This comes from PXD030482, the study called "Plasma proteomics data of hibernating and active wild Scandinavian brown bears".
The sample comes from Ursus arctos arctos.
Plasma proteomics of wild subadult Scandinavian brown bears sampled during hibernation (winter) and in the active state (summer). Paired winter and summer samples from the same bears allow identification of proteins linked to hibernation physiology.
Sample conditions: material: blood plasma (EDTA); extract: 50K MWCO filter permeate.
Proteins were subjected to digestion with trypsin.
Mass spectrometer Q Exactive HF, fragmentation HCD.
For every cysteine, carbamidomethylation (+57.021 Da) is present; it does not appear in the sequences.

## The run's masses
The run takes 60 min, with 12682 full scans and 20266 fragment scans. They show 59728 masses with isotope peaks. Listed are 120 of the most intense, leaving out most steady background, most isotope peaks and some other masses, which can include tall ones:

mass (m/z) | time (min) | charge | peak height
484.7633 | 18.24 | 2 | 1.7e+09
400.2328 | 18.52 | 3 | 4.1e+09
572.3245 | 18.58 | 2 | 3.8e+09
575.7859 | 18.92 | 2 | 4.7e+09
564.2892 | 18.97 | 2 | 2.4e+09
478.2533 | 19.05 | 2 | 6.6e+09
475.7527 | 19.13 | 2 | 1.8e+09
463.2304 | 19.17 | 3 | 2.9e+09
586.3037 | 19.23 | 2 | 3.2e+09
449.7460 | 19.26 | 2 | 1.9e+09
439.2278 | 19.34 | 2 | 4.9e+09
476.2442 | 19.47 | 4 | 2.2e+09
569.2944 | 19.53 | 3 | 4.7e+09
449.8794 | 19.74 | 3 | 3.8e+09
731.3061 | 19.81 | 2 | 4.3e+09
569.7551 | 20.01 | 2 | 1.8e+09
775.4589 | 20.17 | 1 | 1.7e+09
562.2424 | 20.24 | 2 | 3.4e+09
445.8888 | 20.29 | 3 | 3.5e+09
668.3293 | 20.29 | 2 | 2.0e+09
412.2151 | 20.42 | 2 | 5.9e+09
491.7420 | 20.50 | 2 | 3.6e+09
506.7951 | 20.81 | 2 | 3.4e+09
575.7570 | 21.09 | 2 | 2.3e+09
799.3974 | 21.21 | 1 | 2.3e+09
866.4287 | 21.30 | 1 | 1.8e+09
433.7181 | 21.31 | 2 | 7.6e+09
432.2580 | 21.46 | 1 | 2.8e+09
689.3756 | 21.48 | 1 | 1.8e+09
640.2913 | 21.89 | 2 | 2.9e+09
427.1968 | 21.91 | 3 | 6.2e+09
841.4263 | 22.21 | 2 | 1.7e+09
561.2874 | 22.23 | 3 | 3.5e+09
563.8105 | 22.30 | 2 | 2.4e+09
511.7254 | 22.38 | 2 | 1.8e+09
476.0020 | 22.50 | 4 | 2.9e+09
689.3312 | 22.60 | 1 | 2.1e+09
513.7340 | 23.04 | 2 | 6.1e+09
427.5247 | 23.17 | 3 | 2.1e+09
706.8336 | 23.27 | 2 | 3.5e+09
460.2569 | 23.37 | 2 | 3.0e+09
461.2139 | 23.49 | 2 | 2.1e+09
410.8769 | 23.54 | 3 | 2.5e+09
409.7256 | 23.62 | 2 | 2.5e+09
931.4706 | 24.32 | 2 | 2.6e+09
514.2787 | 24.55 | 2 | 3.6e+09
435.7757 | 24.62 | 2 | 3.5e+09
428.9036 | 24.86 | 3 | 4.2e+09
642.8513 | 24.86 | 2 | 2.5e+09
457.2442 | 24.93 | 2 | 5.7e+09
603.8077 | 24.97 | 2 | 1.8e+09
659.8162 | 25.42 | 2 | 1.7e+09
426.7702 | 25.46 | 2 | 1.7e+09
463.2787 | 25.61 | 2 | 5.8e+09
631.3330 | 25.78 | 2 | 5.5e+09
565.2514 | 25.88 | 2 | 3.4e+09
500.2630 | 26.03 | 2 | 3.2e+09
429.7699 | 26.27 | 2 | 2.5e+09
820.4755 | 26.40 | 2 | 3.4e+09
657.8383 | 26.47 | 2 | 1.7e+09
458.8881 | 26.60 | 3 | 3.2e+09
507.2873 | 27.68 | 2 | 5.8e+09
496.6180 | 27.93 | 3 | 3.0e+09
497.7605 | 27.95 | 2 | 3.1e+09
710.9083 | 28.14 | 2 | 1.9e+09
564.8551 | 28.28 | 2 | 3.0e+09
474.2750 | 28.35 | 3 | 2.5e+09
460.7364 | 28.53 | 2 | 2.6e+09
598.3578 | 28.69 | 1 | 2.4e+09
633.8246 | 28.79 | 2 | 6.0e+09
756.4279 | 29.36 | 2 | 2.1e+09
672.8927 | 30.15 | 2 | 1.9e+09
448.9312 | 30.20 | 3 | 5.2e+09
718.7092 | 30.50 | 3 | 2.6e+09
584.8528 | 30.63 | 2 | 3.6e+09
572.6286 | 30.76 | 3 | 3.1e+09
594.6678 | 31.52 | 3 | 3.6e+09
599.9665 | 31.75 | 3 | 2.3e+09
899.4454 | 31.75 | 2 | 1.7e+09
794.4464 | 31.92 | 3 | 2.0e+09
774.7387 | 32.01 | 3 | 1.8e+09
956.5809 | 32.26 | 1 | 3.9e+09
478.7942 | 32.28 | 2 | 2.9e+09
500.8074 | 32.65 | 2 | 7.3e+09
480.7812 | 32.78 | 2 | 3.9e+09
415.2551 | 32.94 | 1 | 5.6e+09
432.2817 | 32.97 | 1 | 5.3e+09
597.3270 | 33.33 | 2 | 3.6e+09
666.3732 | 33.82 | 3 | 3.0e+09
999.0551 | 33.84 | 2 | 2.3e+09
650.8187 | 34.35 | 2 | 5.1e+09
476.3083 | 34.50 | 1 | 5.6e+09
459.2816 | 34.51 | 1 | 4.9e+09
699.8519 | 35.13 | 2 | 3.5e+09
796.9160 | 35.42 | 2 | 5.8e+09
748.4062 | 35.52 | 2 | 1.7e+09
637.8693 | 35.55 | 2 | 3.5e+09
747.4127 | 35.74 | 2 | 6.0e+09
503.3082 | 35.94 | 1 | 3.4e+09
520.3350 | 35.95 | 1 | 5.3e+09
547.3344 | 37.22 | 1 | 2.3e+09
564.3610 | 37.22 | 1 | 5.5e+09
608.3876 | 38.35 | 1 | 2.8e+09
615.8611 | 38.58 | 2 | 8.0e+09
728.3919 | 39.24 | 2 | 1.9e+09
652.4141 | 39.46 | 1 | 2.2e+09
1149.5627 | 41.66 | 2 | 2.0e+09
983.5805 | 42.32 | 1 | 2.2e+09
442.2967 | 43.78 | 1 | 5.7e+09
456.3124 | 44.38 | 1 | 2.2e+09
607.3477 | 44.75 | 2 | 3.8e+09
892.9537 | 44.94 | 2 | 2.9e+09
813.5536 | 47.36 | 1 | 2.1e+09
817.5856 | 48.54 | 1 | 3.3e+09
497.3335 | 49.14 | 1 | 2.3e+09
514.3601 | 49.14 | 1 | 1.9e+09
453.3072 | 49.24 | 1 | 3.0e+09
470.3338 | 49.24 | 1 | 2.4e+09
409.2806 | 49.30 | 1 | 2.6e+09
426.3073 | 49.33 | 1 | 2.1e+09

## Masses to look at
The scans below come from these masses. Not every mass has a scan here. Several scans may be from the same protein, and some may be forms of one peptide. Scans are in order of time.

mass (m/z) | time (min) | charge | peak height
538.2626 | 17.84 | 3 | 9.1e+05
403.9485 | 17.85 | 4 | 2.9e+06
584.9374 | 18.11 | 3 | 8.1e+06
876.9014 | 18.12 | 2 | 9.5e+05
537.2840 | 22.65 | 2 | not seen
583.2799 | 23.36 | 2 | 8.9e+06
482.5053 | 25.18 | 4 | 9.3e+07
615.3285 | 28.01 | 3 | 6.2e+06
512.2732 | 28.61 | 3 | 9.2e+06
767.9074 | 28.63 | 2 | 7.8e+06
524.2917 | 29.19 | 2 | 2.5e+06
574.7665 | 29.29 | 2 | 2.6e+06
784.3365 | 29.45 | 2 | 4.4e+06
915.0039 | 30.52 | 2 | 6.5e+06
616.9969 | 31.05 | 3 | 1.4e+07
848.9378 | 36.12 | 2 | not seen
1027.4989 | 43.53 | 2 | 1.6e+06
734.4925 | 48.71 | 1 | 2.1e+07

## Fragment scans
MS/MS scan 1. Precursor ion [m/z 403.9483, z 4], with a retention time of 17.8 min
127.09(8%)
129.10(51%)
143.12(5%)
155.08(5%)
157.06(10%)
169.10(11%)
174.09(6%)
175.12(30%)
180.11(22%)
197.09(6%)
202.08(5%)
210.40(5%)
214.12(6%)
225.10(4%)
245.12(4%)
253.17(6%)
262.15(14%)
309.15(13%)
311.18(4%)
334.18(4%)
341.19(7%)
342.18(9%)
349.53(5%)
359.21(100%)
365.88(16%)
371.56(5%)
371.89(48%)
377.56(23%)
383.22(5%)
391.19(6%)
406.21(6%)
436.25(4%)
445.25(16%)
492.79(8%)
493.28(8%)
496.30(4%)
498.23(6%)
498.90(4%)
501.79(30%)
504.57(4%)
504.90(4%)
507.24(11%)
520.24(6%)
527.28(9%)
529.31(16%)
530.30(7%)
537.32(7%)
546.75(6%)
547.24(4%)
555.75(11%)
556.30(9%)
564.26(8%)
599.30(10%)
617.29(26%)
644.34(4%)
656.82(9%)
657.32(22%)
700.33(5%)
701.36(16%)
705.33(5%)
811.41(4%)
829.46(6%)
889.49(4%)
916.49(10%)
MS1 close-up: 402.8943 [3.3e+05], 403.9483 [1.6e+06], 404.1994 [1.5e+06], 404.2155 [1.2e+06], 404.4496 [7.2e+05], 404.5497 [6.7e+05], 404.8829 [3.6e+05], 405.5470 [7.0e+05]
Identified fragments: 175.12 [y1], 262.15 [y2], 359.21 [y3], 180.11 [y3^2], 529.31 [y5], 644.34 [y6], 701.36 [y7], 829.46 [y8], 916.49 [y9], 527.28 [y10^2], 599.30 [y12^2], 656.82 [y13^2], 700.33 [y14^2], 214.12 [b2], 245.12 [y2-NH3], 341.19 [y3-H2O], 342.18 [y3-NH3], 197.09 [b2-NH3]
Putative peptide: VNSDGSHSKGDGIPSR
Est. probability: 0.99

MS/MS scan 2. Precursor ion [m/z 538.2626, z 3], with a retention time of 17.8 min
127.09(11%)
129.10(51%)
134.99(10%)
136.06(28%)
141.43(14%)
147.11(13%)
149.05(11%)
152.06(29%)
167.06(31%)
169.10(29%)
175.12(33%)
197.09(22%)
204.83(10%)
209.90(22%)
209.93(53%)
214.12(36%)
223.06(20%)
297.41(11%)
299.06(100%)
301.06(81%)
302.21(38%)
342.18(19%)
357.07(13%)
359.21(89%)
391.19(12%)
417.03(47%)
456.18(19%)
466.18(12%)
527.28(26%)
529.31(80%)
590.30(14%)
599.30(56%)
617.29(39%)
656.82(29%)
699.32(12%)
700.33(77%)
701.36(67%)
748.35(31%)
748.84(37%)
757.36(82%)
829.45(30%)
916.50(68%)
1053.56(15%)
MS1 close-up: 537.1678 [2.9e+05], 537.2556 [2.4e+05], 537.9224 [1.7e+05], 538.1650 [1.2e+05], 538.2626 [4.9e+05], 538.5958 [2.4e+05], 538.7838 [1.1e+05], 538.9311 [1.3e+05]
Same neutral mass as scan 1, at another charge and at about the same time. Shared peaks include that scan's y5, y7, y8, y9, y10^2, y12^2, y13^2 and y14^2.
Identified fragments: 175.12 [y1], 359.21 [y3], 529.31 [y5], 701.36 [y7], 829.45 [y8], 916.50 [y9], 1053.56 [y10], 527.28 [y10^2], 599.30 [y12^2], 656.82 [y13^2], 700.33 [y14^2], 757.36 [y15^2], 214.12 [b2], 342.18 [y3-NH3], 590.30 [y12-H2O^2], 748.35 [y15-H2O^2], 748.84 [y15-NH3^2], 197.09 [b2-NH3], 456.18 [b5-NH3]
Putative peptide: VNSDGSHSKGDGIPSR
Est. probability: 0.99

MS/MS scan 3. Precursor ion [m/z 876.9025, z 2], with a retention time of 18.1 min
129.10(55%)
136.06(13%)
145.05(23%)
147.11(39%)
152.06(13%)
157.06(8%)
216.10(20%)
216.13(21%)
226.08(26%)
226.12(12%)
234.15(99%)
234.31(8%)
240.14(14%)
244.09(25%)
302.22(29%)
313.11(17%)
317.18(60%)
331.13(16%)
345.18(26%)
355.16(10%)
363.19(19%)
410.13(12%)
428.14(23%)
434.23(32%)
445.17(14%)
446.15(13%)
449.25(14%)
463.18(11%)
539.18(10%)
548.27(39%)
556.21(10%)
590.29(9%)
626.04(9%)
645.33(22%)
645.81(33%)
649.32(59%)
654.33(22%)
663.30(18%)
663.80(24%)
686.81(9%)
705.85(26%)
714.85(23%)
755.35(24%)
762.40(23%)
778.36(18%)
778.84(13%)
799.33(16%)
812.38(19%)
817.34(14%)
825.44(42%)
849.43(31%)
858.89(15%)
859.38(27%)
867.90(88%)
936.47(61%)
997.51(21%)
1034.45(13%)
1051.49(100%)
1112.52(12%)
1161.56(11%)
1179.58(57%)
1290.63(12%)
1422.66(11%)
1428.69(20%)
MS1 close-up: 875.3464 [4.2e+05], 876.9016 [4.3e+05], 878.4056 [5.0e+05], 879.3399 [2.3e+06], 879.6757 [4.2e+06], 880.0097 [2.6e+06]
Identified fragments: 147.11 [y1], 234.15 [y2], 363.19 [y3], 434.23 [y4], 548.27 [y5], 649.32 [y6], 762.40 [y7], 849.43 [y8], 936.47 [y9], 1051.49 [y10], 1179.58 [y11], 590.29 [y11^2], 654.33 [y12^2], 1422.66 [y13], 755.35 [y14^2], 812.38 [y15^2], 244.09 [b2], 331.13 [b3], 446.15 [b4], 817.34 [b7], 129.10 [y1-H2O], 216.13 [y2-H2O], 345.18 [y3-H2O], 1034.45 [y10-NH3], 1161.56 [y11-H2O], 1290.63 [y12-NH3], 645.33 [y12-H2O^2], 645.81 [y12-NH3^2], 226.08 [b2-H2O], 313.11 [b3-H2O], 428.14 [b4-H2O], 556.21 [b5-H2O], 799.33 [b7-H2O], 686.81 [b13-H2O^2], 216.10 [a2], 867.90 [prec-H2O^2], 445.17 [internal NSDQ]
Putative peptide: ENSDQKDSSLTNAESK
Est. probability: 0.99

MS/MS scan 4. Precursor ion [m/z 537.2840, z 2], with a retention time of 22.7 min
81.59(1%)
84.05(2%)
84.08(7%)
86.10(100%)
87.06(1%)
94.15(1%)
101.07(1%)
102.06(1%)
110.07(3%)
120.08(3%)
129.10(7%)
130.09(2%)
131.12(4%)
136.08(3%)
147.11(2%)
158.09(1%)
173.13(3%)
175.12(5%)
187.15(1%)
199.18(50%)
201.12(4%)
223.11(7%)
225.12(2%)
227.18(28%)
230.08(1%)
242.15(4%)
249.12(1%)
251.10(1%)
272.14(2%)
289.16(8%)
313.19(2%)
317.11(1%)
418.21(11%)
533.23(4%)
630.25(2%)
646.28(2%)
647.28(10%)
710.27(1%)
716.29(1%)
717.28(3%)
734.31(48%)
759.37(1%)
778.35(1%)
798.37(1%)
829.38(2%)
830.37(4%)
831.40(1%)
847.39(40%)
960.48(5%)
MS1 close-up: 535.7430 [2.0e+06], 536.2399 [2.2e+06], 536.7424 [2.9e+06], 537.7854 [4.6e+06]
Identified fragments: 175.12 [y1], 289.16 [y2], 418.21 [y3], 533.23 [y4], 647.28 [y5], 734.31 [y6], 847.39 [y7], 960.48 [y8], 227.18 [b2], 158.09 [y1-NH3], 272.14 [y2-NH3], 630.25 [y5-NH3], 717.28 [y6-NH3], 829.38 [y7-H2O], 830.37 [y7-NH3], 199.18 [a2], 173.13 [internal IS-CO], 201.12 [internal IS], 230.08 [internal ND], 317.11 [internal SND], 84.05 [imm(E-H2O)], 86.10 [imm(L/I)], 87.06 [imm(N)], 102.06 [imm(E)]
Putative peptide: LLISNDENR
Est. probability: 0.75
Alternatives: something unlisted [0.25]

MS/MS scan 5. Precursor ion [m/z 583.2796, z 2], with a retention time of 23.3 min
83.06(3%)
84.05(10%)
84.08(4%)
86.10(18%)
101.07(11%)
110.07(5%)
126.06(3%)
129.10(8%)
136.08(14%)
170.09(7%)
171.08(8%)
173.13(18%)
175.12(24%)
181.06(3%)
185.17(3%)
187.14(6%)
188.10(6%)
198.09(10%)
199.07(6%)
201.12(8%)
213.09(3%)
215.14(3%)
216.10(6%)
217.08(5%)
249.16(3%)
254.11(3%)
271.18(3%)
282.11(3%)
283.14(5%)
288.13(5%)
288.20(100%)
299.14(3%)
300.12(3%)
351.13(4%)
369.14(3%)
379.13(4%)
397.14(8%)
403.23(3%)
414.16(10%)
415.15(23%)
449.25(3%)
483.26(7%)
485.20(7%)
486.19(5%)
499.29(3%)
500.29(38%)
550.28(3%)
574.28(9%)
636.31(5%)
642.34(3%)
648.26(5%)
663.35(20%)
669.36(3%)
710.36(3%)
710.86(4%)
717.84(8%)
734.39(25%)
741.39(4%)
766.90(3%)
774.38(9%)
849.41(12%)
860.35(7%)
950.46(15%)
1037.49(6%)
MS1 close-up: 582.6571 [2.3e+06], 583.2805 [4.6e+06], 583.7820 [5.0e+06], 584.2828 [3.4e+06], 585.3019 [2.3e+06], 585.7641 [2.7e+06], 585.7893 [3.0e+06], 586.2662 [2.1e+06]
Identified fragments: 175.12 [y1], 288.20 [y2], 403.23 [y3], 500.29 [y4], 663.35 [y5], 734.39 [y6], 849.41 [y7], 950.46 [y8], 1037.49 [y9], 216.10 [b2], 271.18 [y2-NH3], 483.26 [y4-NH3], 198.09 [b2-H2O], 199.07 [b2-NH3], 299.14 [b3-H2O], 300.12 [b3-NH3], 414.16 [b4-H2O], 415.15 [b4-NH3], 485.20 [b5-H2O], 486.19 [b5-NH3], 648.26 [b6-H2O], 860.35 [b8-H2O], 101.07 [a1], 188.10 [a2], 574.28 [prec-H2O^2], 213.09 [internal PD], 217.08 [internal TD], 84.05 [imm(Q-NH3)], 86.10 [imm(L/I)], 136.08 [imm(Y)]
Putative peptide: QSTDAYPDLR
Est. probability: 0.99

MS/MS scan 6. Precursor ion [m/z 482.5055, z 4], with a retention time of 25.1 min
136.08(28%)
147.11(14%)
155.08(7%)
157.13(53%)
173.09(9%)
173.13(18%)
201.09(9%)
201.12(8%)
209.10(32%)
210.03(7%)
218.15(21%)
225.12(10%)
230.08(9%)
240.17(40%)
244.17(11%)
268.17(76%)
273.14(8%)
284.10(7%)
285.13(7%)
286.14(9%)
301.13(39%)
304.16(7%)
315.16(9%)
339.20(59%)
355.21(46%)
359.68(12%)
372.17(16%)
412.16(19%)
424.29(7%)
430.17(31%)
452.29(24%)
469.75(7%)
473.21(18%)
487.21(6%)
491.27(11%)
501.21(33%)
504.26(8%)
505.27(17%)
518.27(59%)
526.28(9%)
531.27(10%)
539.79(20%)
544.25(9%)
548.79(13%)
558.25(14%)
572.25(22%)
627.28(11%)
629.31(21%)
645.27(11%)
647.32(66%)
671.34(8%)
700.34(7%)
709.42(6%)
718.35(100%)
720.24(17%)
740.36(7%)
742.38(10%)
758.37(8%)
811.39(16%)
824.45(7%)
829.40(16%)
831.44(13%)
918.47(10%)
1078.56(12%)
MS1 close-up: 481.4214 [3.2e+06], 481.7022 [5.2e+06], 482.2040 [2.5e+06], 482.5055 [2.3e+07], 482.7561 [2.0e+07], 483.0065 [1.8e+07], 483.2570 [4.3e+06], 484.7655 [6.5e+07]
Identified fragments: -
Putative peptide: no peptide assigned

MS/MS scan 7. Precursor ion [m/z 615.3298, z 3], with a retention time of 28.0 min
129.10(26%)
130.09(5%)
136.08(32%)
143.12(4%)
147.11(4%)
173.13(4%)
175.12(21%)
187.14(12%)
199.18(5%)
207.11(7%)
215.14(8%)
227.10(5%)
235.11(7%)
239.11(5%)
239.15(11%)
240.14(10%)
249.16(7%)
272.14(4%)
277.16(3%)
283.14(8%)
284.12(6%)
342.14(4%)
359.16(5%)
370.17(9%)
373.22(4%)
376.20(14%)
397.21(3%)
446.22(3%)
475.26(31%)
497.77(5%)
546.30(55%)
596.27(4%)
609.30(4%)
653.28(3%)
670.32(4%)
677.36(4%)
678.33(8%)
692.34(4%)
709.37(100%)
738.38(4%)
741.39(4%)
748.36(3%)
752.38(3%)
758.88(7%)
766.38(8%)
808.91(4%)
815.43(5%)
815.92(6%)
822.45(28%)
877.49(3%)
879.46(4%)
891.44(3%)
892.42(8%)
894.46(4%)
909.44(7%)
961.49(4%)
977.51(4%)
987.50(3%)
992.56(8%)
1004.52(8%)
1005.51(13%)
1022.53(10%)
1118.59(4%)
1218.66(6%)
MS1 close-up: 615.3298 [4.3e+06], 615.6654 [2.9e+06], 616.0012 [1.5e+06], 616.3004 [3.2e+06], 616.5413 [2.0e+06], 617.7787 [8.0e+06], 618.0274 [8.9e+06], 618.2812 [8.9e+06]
Identified fragments: 175.12 [y1], 376.20 [y3], 475.26 [y4], 546.30 [y5], 709.37 [y6], 822.45 [y7], 992.56 [y9], 1218.66 [y11], 909.44 [b9], 1022.53 [b10], 272.14 [y2-NH3], 692.34 [y6-NH3], 239.15 [b2-H2O], 240.14 [b2-NH3], 609.30 [b6-NH3], 891.44 [b9-H2O], 892.42 [b9-NH3], 446.22 [b9-H2O^2], 1004.52 [b10-H2O], 1005.51 [b10-NH3], 1118.59 [b11-NH3], 207.11 [internal YA-CO], 227.10 [internal PE], 235.11 [internal YA], 249.16 [internal IY-CO], 277.16 [internal IY], 283.14 [internal PGQ], 284.12 [internal PEG], 370.17 [internal PGQS], 397.21 [internal PEGL], 596.27 [internal PGQSPE], 136.08 [imm(Y)]
Putative peptide: QKPGQSPEGLIYAVSNR
Est. probability: 0.75
Alternatives: something unlisted [0.25]

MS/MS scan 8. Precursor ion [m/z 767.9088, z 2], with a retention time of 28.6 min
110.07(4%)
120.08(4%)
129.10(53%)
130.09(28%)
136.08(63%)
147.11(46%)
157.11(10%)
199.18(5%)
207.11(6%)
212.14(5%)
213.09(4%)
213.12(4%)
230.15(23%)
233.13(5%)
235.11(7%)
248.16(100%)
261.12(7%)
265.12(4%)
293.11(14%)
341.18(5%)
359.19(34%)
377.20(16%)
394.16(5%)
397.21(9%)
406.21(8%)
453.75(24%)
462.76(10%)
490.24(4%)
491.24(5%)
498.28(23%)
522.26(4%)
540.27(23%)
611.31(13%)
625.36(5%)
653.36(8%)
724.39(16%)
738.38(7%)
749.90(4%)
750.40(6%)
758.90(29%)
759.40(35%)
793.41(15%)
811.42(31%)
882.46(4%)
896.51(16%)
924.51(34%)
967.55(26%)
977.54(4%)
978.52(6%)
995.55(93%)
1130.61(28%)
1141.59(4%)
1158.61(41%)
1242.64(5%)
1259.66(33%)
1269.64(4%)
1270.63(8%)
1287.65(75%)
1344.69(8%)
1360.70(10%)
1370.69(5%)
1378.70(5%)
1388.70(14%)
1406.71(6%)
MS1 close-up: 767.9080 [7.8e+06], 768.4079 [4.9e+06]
Identified fragments: 147.11 [y1], 248.16 [y2], 377.20 [y3], 540.27 [y4], 611.31 [y5], 882.46 [y8], 1378.70 [y12], 653.36 [b5], 724.39 [b6], 811.42 [b7], 406.21 [b7^2], 924.51 [b8], 462.76 [b8^2], 995.55 [b9], 498.28 [b9^2], 1158.61 [b10], 1287.65 [b11], 1388.70 [b12], 129.10 [y1-H2O], 130.09 [y1-NH3], 230.15 [y2-H2O], 359.19 [y3-H2O], 522.26 [y4-H2O], 1360.70 [y12-H2O], 793.41 [b7-H2O], 397.21 [b7-H2O^2], 453.75 [b8-H2O^2], 977.54 [b9-H2O], 978.52 [b9-NH3], 1141.59 [b10-NH3], 1269.64 [b11-H2O], 1270.63 [b11-NH3], 1370.69 [b12-H2O], 625.36 [a5], 896.51 [a8], 967.55 [a9], 1130.61 [a10], 1259.66 [a11], 758.90 [prec-H2O^2], 759.40 [prec-NH3^2], 207.11 [internal AY-CO], 235.11 [internal AY], 265.12 [internal YE-CO], 293.11 [internal YE], 394.16 [internal YET], 136.08 [imm(Y)]
Putative peptide: RPWNVASLAYETK
Est. probability: 0.99

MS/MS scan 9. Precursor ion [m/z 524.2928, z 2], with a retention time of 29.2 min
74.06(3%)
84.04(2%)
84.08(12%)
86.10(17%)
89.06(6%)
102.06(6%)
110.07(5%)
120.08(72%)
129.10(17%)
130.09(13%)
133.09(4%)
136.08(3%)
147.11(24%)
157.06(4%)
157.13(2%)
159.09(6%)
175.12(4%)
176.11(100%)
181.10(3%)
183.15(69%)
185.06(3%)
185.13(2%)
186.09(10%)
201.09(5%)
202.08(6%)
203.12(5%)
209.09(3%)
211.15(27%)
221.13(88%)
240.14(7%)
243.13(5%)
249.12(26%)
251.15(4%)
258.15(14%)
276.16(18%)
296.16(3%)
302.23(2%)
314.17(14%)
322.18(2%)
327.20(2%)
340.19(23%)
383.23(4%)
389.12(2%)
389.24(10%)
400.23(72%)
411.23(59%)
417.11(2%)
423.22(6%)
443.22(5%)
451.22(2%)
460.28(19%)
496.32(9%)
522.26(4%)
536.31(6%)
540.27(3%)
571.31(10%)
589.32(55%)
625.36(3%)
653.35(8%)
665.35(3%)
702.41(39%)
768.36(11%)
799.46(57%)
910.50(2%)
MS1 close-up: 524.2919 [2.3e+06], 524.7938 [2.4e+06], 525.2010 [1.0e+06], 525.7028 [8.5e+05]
Identified fragments: 147.11 [y1], 276.16 [y2], 389.24 [y3], 460.28 [y4], 589.32 [y5], 702.41 [y6], 799.46 [y7], 400.23 [y7^2], 249.12 [b2], 129.10 [y1-H2O], 130.09 [y1-NH3], 258.15 [y2-H2O], 571.31 [y5-H2O], 221.13 [a2], 157.13 [internal AI-CO], 183.15 [internal PI-CO], 185.13 [internal AI], 201.09 [internal EA], 211.15 [internal PI], 243.13 [internal IE], 296.16 [internal IEA-H2O], 314.17 [internal IEA], 322.18 [internal PIE-H2O], 340.19 [internal PIE], 411.23 [internal PIEA], 443.22 [internal EAIE], 653.35 [internal PIEAIE], 74.06 [imm(T)], 84.04 [imm(E-H2O)], 84.08 [imm(K-NH3)], 86.10 [imm(L/I)], 102.06 [imm(E)], 120.08 [imm(F)]
Putative peptide: FTPIEAIEK
Est. probability: 0.99

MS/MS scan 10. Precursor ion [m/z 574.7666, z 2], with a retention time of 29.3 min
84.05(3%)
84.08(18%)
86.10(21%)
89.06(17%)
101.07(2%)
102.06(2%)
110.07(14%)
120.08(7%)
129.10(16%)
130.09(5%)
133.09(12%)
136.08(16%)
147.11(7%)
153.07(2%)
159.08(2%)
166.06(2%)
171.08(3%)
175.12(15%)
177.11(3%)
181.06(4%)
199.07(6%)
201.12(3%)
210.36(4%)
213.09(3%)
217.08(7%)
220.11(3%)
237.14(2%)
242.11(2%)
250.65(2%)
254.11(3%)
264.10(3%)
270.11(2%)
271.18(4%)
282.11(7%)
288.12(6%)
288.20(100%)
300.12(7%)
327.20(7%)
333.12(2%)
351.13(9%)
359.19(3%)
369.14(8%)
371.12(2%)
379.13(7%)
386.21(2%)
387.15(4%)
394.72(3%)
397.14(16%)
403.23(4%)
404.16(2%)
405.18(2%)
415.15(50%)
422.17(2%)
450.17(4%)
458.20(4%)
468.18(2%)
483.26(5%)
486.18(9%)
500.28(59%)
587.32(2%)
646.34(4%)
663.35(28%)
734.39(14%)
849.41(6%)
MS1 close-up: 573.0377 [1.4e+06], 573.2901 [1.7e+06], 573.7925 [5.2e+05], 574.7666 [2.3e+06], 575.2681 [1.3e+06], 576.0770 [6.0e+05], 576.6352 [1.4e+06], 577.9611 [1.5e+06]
Relative to scan 5, the neutral mass is about 17.03 Da lighter. Recurring here: that scan's y1, y2, y3, y4, y5, y6 and y7. Shifted by that mass: that scan's b2 to 199.07.
Identified fragments: 175.12 [y1], 288.20 [y2], 403.23 [y3], 500.28 [y4], 663.35 [y5], 734.39 [y6], 849.41 [y7], 199.07 [b2], 300.12 [b3], 415.15 [b4], 486.18 [b5], 271.18 [y2-NH3], 386.21 [y3-NH3], 483.26 [y4-NH3], 181.06 [b2-H2O], 282.11 [b3-H2O], 397.14 [b4-H2O], 468.18 [b5-H2O], 84.05 [a1], 171.08 [a2], 387.15 [a4], 213.09 [internal PD], 217.08 [internal TD], 86.10 [imm(L/I)], 101.07 [imm(Q)], 136.08 [imm(Y)]
Putative peptide: (pyro)-QSTDAYPDLR
Est. probability: 0.99

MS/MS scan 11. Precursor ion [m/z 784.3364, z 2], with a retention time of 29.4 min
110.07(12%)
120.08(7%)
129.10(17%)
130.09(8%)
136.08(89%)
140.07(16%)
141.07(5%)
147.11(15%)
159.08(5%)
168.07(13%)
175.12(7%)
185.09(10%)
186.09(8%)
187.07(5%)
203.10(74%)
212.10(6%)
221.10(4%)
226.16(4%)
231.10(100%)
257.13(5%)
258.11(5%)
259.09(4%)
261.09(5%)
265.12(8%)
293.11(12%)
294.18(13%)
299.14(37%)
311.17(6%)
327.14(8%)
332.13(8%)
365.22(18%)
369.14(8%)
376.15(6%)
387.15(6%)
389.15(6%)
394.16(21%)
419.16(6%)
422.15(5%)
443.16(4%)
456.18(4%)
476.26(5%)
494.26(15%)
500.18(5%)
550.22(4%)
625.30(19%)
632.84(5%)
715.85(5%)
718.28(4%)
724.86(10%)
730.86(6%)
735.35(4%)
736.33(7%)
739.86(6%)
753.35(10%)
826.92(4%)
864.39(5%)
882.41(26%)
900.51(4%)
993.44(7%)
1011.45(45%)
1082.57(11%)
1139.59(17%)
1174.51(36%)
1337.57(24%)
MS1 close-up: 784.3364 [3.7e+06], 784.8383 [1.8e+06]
Identified fragments: 147.11 [y1], 294.18 [y2], 365.22 [y3], 494.26 [y4], 625.30 [y5], 882.41 [y7], 1011.45 [y8], 1174.51 [y9], 1337.57 [y10], 231.10 [b2], 394.16 [b3], 129.10 [y1-H2O], 130.09 [y1-NH3], 476.26 [y4-H2O], 735.35 [y6-H2O], 736.33 [y6-NH3], 864.39 [y7-H2O], 993.44 [y8-H2O], 376.15 [b3-H2O], 203.10 [a2], 258.11 [internal EQ], 259.09 [internal EE], 261.09 [internal ME], 265.12 [internal EY-CO], 293.11 [internal EY], 299.14 [internal YY-CO], 327.14 [internal YY], 332.13 [internal MEA], 369.14 [internal EEQ-H2O], 387.15 [internal EEQ], 389.15 [internal EQM], 456.18 [internal EYY], 550.22 [internal YEEQ], 120.08 [imm(F)], 136.08 [imm(Y)]
Putative peptide: TEYYEEQMEAFK
Est. probability: 0.99

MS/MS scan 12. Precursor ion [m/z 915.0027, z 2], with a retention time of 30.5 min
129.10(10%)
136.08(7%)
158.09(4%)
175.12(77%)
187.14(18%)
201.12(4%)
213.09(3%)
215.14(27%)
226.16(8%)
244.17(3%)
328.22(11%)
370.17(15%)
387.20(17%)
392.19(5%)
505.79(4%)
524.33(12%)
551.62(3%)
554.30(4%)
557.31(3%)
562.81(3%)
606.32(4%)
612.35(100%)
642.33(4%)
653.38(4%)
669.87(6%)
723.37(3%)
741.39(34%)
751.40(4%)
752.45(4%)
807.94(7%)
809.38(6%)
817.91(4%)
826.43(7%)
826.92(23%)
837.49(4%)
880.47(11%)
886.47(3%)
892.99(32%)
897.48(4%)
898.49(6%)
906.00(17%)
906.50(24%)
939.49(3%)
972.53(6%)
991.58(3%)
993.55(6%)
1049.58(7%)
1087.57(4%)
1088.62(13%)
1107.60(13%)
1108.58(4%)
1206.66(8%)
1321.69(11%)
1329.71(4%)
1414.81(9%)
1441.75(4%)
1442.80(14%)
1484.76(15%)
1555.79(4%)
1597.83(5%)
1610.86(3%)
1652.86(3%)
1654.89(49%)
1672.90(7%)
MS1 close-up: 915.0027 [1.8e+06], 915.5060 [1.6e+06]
Identified fragments: 175.12 [y1], 387.20 [y3], 557.31 [y5], 741.39 [y7], 505.79 [y9^2], 562.81 [y10^2], 612.35 [y11^2], 669.87 [y12^2], 751.40 [y13^2], 807.94 [y14^2], 215.14 [b2], 328.22 [b3], 606.32 [b5], 1088.62 [b9], 1329.71 [b12], 1442.80 [b13], 1654.89 [b15], 158.09 [y1-NH3], 370.17 [y3-NH3], 723.37 [y7-H2O], 880.47 [y8-NH3], 993.55 [y9-NH3], 1107.60 [y10-NH3], 554.30 [y10-NH3^2], 1206.66 [y11-NH3], 1321.69 [y12-NH3], 1484.76 [y13-NH3], 1597.83 [y14-NH3], 187.14 [a2], 1414.81 [a13], 906.00 [prec-H2O^2], 906.50 [prec-NH3^2], 213.09 [internal PD], 392.19 [internal IYD], 136.08 [imm(Y)]
Putative peptide: TLIYDVNLRPSGIPDR
Est. probability: 0.75
Alternatives: something unlisted [0.25]

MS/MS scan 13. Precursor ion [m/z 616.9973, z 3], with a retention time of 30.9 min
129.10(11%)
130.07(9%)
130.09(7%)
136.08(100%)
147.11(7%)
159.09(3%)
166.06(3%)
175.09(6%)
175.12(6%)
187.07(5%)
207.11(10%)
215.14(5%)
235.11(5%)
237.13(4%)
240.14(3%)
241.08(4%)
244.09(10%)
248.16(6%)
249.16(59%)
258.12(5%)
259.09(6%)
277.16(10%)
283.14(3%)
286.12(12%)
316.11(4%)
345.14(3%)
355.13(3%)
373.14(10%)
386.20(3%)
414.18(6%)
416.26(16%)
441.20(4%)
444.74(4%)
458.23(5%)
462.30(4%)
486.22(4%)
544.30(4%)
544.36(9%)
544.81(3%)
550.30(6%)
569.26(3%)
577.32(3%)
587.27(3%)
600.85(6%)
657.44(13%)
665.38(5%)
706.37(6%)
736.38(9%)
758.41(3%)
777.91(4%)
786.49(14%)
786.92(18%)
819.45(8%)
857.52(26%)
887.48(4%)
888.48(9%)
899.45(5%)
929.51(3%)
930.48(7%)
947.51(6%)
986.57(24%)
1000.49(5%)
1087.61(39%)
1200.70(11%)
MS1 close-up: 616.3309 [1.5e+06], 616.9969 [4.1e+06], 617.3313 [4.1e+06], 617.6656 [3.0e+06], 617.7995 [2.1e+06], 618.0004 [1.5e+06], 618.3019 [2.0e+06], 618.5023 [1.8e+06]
Identified fragments: -
Putative peptide: none found

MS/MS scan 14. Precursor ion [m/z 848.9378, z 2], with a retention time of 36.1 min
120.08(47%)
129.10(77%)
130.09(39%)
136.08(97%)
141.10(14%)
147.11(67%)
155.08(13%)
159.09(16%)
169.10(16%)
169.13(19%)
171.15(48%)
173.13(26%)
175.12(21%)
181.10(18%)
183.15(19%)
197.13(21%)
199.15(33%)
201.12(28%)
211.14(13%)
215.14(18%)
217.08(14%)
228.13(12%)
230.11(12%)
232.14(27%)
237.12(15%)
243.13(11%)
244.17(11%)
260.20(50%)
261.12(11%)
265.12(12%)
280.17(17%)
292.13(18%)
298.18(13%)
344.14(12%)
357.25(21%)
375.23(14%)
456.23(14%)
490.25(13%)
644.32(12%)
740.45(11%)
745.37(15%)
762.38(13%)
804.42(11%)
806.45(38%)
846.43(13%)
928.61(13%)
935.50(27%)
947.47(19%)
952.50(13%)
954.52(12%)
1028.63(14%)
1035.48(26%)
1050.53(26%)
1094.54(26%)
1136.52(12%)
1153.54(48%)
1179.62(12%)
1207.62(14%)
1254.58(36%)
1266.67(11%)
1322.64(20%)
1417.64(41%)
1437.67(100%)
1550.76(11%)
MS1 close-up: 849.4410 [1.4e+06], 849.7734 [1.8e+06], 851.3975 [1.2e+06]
Identified fragments: 147.11 [y1], 260.20 [y2], 375.23 [y3], 490.25 [y4], 952.50 [y8], 644.32 [b6], 745.37 [b7], 947.47 [b9], 1094.54 [b10], 1207.62 [b11], 1322.64 [b12], 1437.67 [b13], 1550.76 [b14], 129.10 [y1-H2O], 130.09 [y1-NH3], 1179.62 [a11], 344.14 [internal LDD], 120.08 [imm(F)]
Putative peptide: GRDAMLTTTFLDDIK
Est. probability: 0.99

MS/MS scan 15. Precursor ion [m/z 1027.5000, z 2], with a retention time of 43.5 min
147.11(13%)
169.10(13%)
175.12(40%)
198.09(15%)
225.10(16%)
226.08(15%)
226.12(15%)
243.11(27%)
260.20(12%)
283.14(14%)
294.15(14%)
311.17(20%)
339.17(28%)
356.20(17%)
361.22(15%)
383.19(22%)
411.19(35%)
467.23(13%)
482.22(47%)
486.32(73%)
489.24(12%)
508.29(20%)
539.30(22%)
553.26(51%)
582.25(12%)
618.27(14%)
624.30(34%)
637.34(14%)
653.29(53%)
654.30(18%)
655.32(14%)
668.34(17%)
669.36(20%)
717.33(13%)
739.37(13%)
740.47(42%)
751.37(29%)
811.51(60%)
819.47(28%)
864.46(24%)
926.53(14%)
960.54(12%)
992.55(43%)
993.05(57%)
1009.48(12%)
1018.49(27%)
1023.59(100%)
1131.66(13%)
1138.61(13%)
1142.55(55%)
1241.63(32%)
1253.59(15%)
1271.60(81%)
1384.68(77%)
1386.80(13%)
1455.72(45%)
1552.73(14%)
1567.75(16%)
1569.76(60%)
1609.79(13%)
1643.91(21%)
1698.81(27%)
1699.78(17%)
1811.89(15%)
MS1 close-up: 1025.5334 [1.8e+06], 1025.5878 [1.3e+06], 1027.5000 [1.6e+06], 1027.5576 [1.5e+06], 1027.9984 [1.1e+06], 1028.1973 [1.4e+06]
Identified fragments: 175.12 [y1], 361.22 [y3], 508.29 [y4], 637.34 [y5], 751.37 [y6], 864.46 [y7], 1142.55 [y9], 1271.60 [y10], 1384.68 [y11], 1455.72 [y12], 1569.76 [y13], 1698.81 [y14], 1811.89 [y15], 243.11 [b2], 356.20 [b3], 1253.59 [y10-H2O], 1552.73 [y13-NH3], 225.10 [b2-H2O], 226.08 [b2-NH3], 339.17 [b3-NH3], 467.23 [b4-H2O], 653.29 [b6-NH3], 1018.49 [prec-H2O^2]
Putative peptide: QNLENALEDYLNEFSVR
Est. probability: 0.99

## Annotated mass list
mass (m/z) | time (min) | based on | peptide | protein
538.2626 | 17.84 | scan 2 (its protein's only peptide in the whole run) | VNSDGSHSKGDGIPSR | Ig-like domain-containing protein (A0A452RJU0) (rests on one peptide)
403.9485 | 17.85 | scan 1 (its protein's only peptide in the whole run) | VNSDGSHSKGDGIPSR | Ig-like domain-containing protein (A0A452RJU0) (rests on one peptide)
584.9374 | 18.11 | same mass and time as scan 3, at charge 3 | ENSDQKDSSLTNAESK | Complement component C9 (A0A384C7Q7)
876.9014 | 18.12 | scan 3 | ENSDQKDSSLTNAESK | Complement component C9 (A0A384C7Q7)
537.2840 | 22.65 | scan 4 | LLISNDENR (uncertain) | -
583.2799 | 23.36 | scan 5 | QSTDAYPDLR | PROS1
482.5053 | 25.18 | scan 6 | unlabelled | -
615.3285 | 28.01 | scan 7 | QKPGQSPEGLIYAVSNR (uncertain) | -
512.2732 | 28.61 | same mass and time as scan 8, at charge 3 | RPWNVASLAYETK | Complement component C9 (A0A384C7Q7)
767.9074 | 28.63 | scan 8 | RPWNVASLAYETK | Complement component C9 (A0A384C7Q7)
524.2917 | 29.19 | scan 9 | FTPIEAIEK | Complement component C9 (A0A384C7Q7)
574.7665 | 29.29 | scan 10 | (pyro)-QSTDAYPDLR | PROS1
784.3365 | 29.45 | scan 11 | TEYYEEQMEAFK | Complement component C9 (A0A384C7Q7)
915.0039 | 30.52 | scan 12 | TLIYDVNLRPSGIPDR (uncertain) | -
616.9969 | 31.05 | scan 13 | unlabelled | -
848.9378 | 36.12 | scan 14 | GRDAMLTTTFLDDIK | Complement component C9 (A0A384C7Q7)
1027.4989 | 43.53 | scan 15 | QNLENALEDYLNEFSVR | Complement component C9 (A0A384C7Q7)
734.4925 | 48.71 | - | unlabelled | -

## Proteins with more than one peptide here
- Scans 3, 8, 9, 11, 14 and 15: 6 peptides of Complement component C9 (C9, A0A384C7Q7, Ursus maritimus). These scans cover residues 195-207, 214-225, 243-251, 258-273, 314-328 and 496-512 of its 570 residues.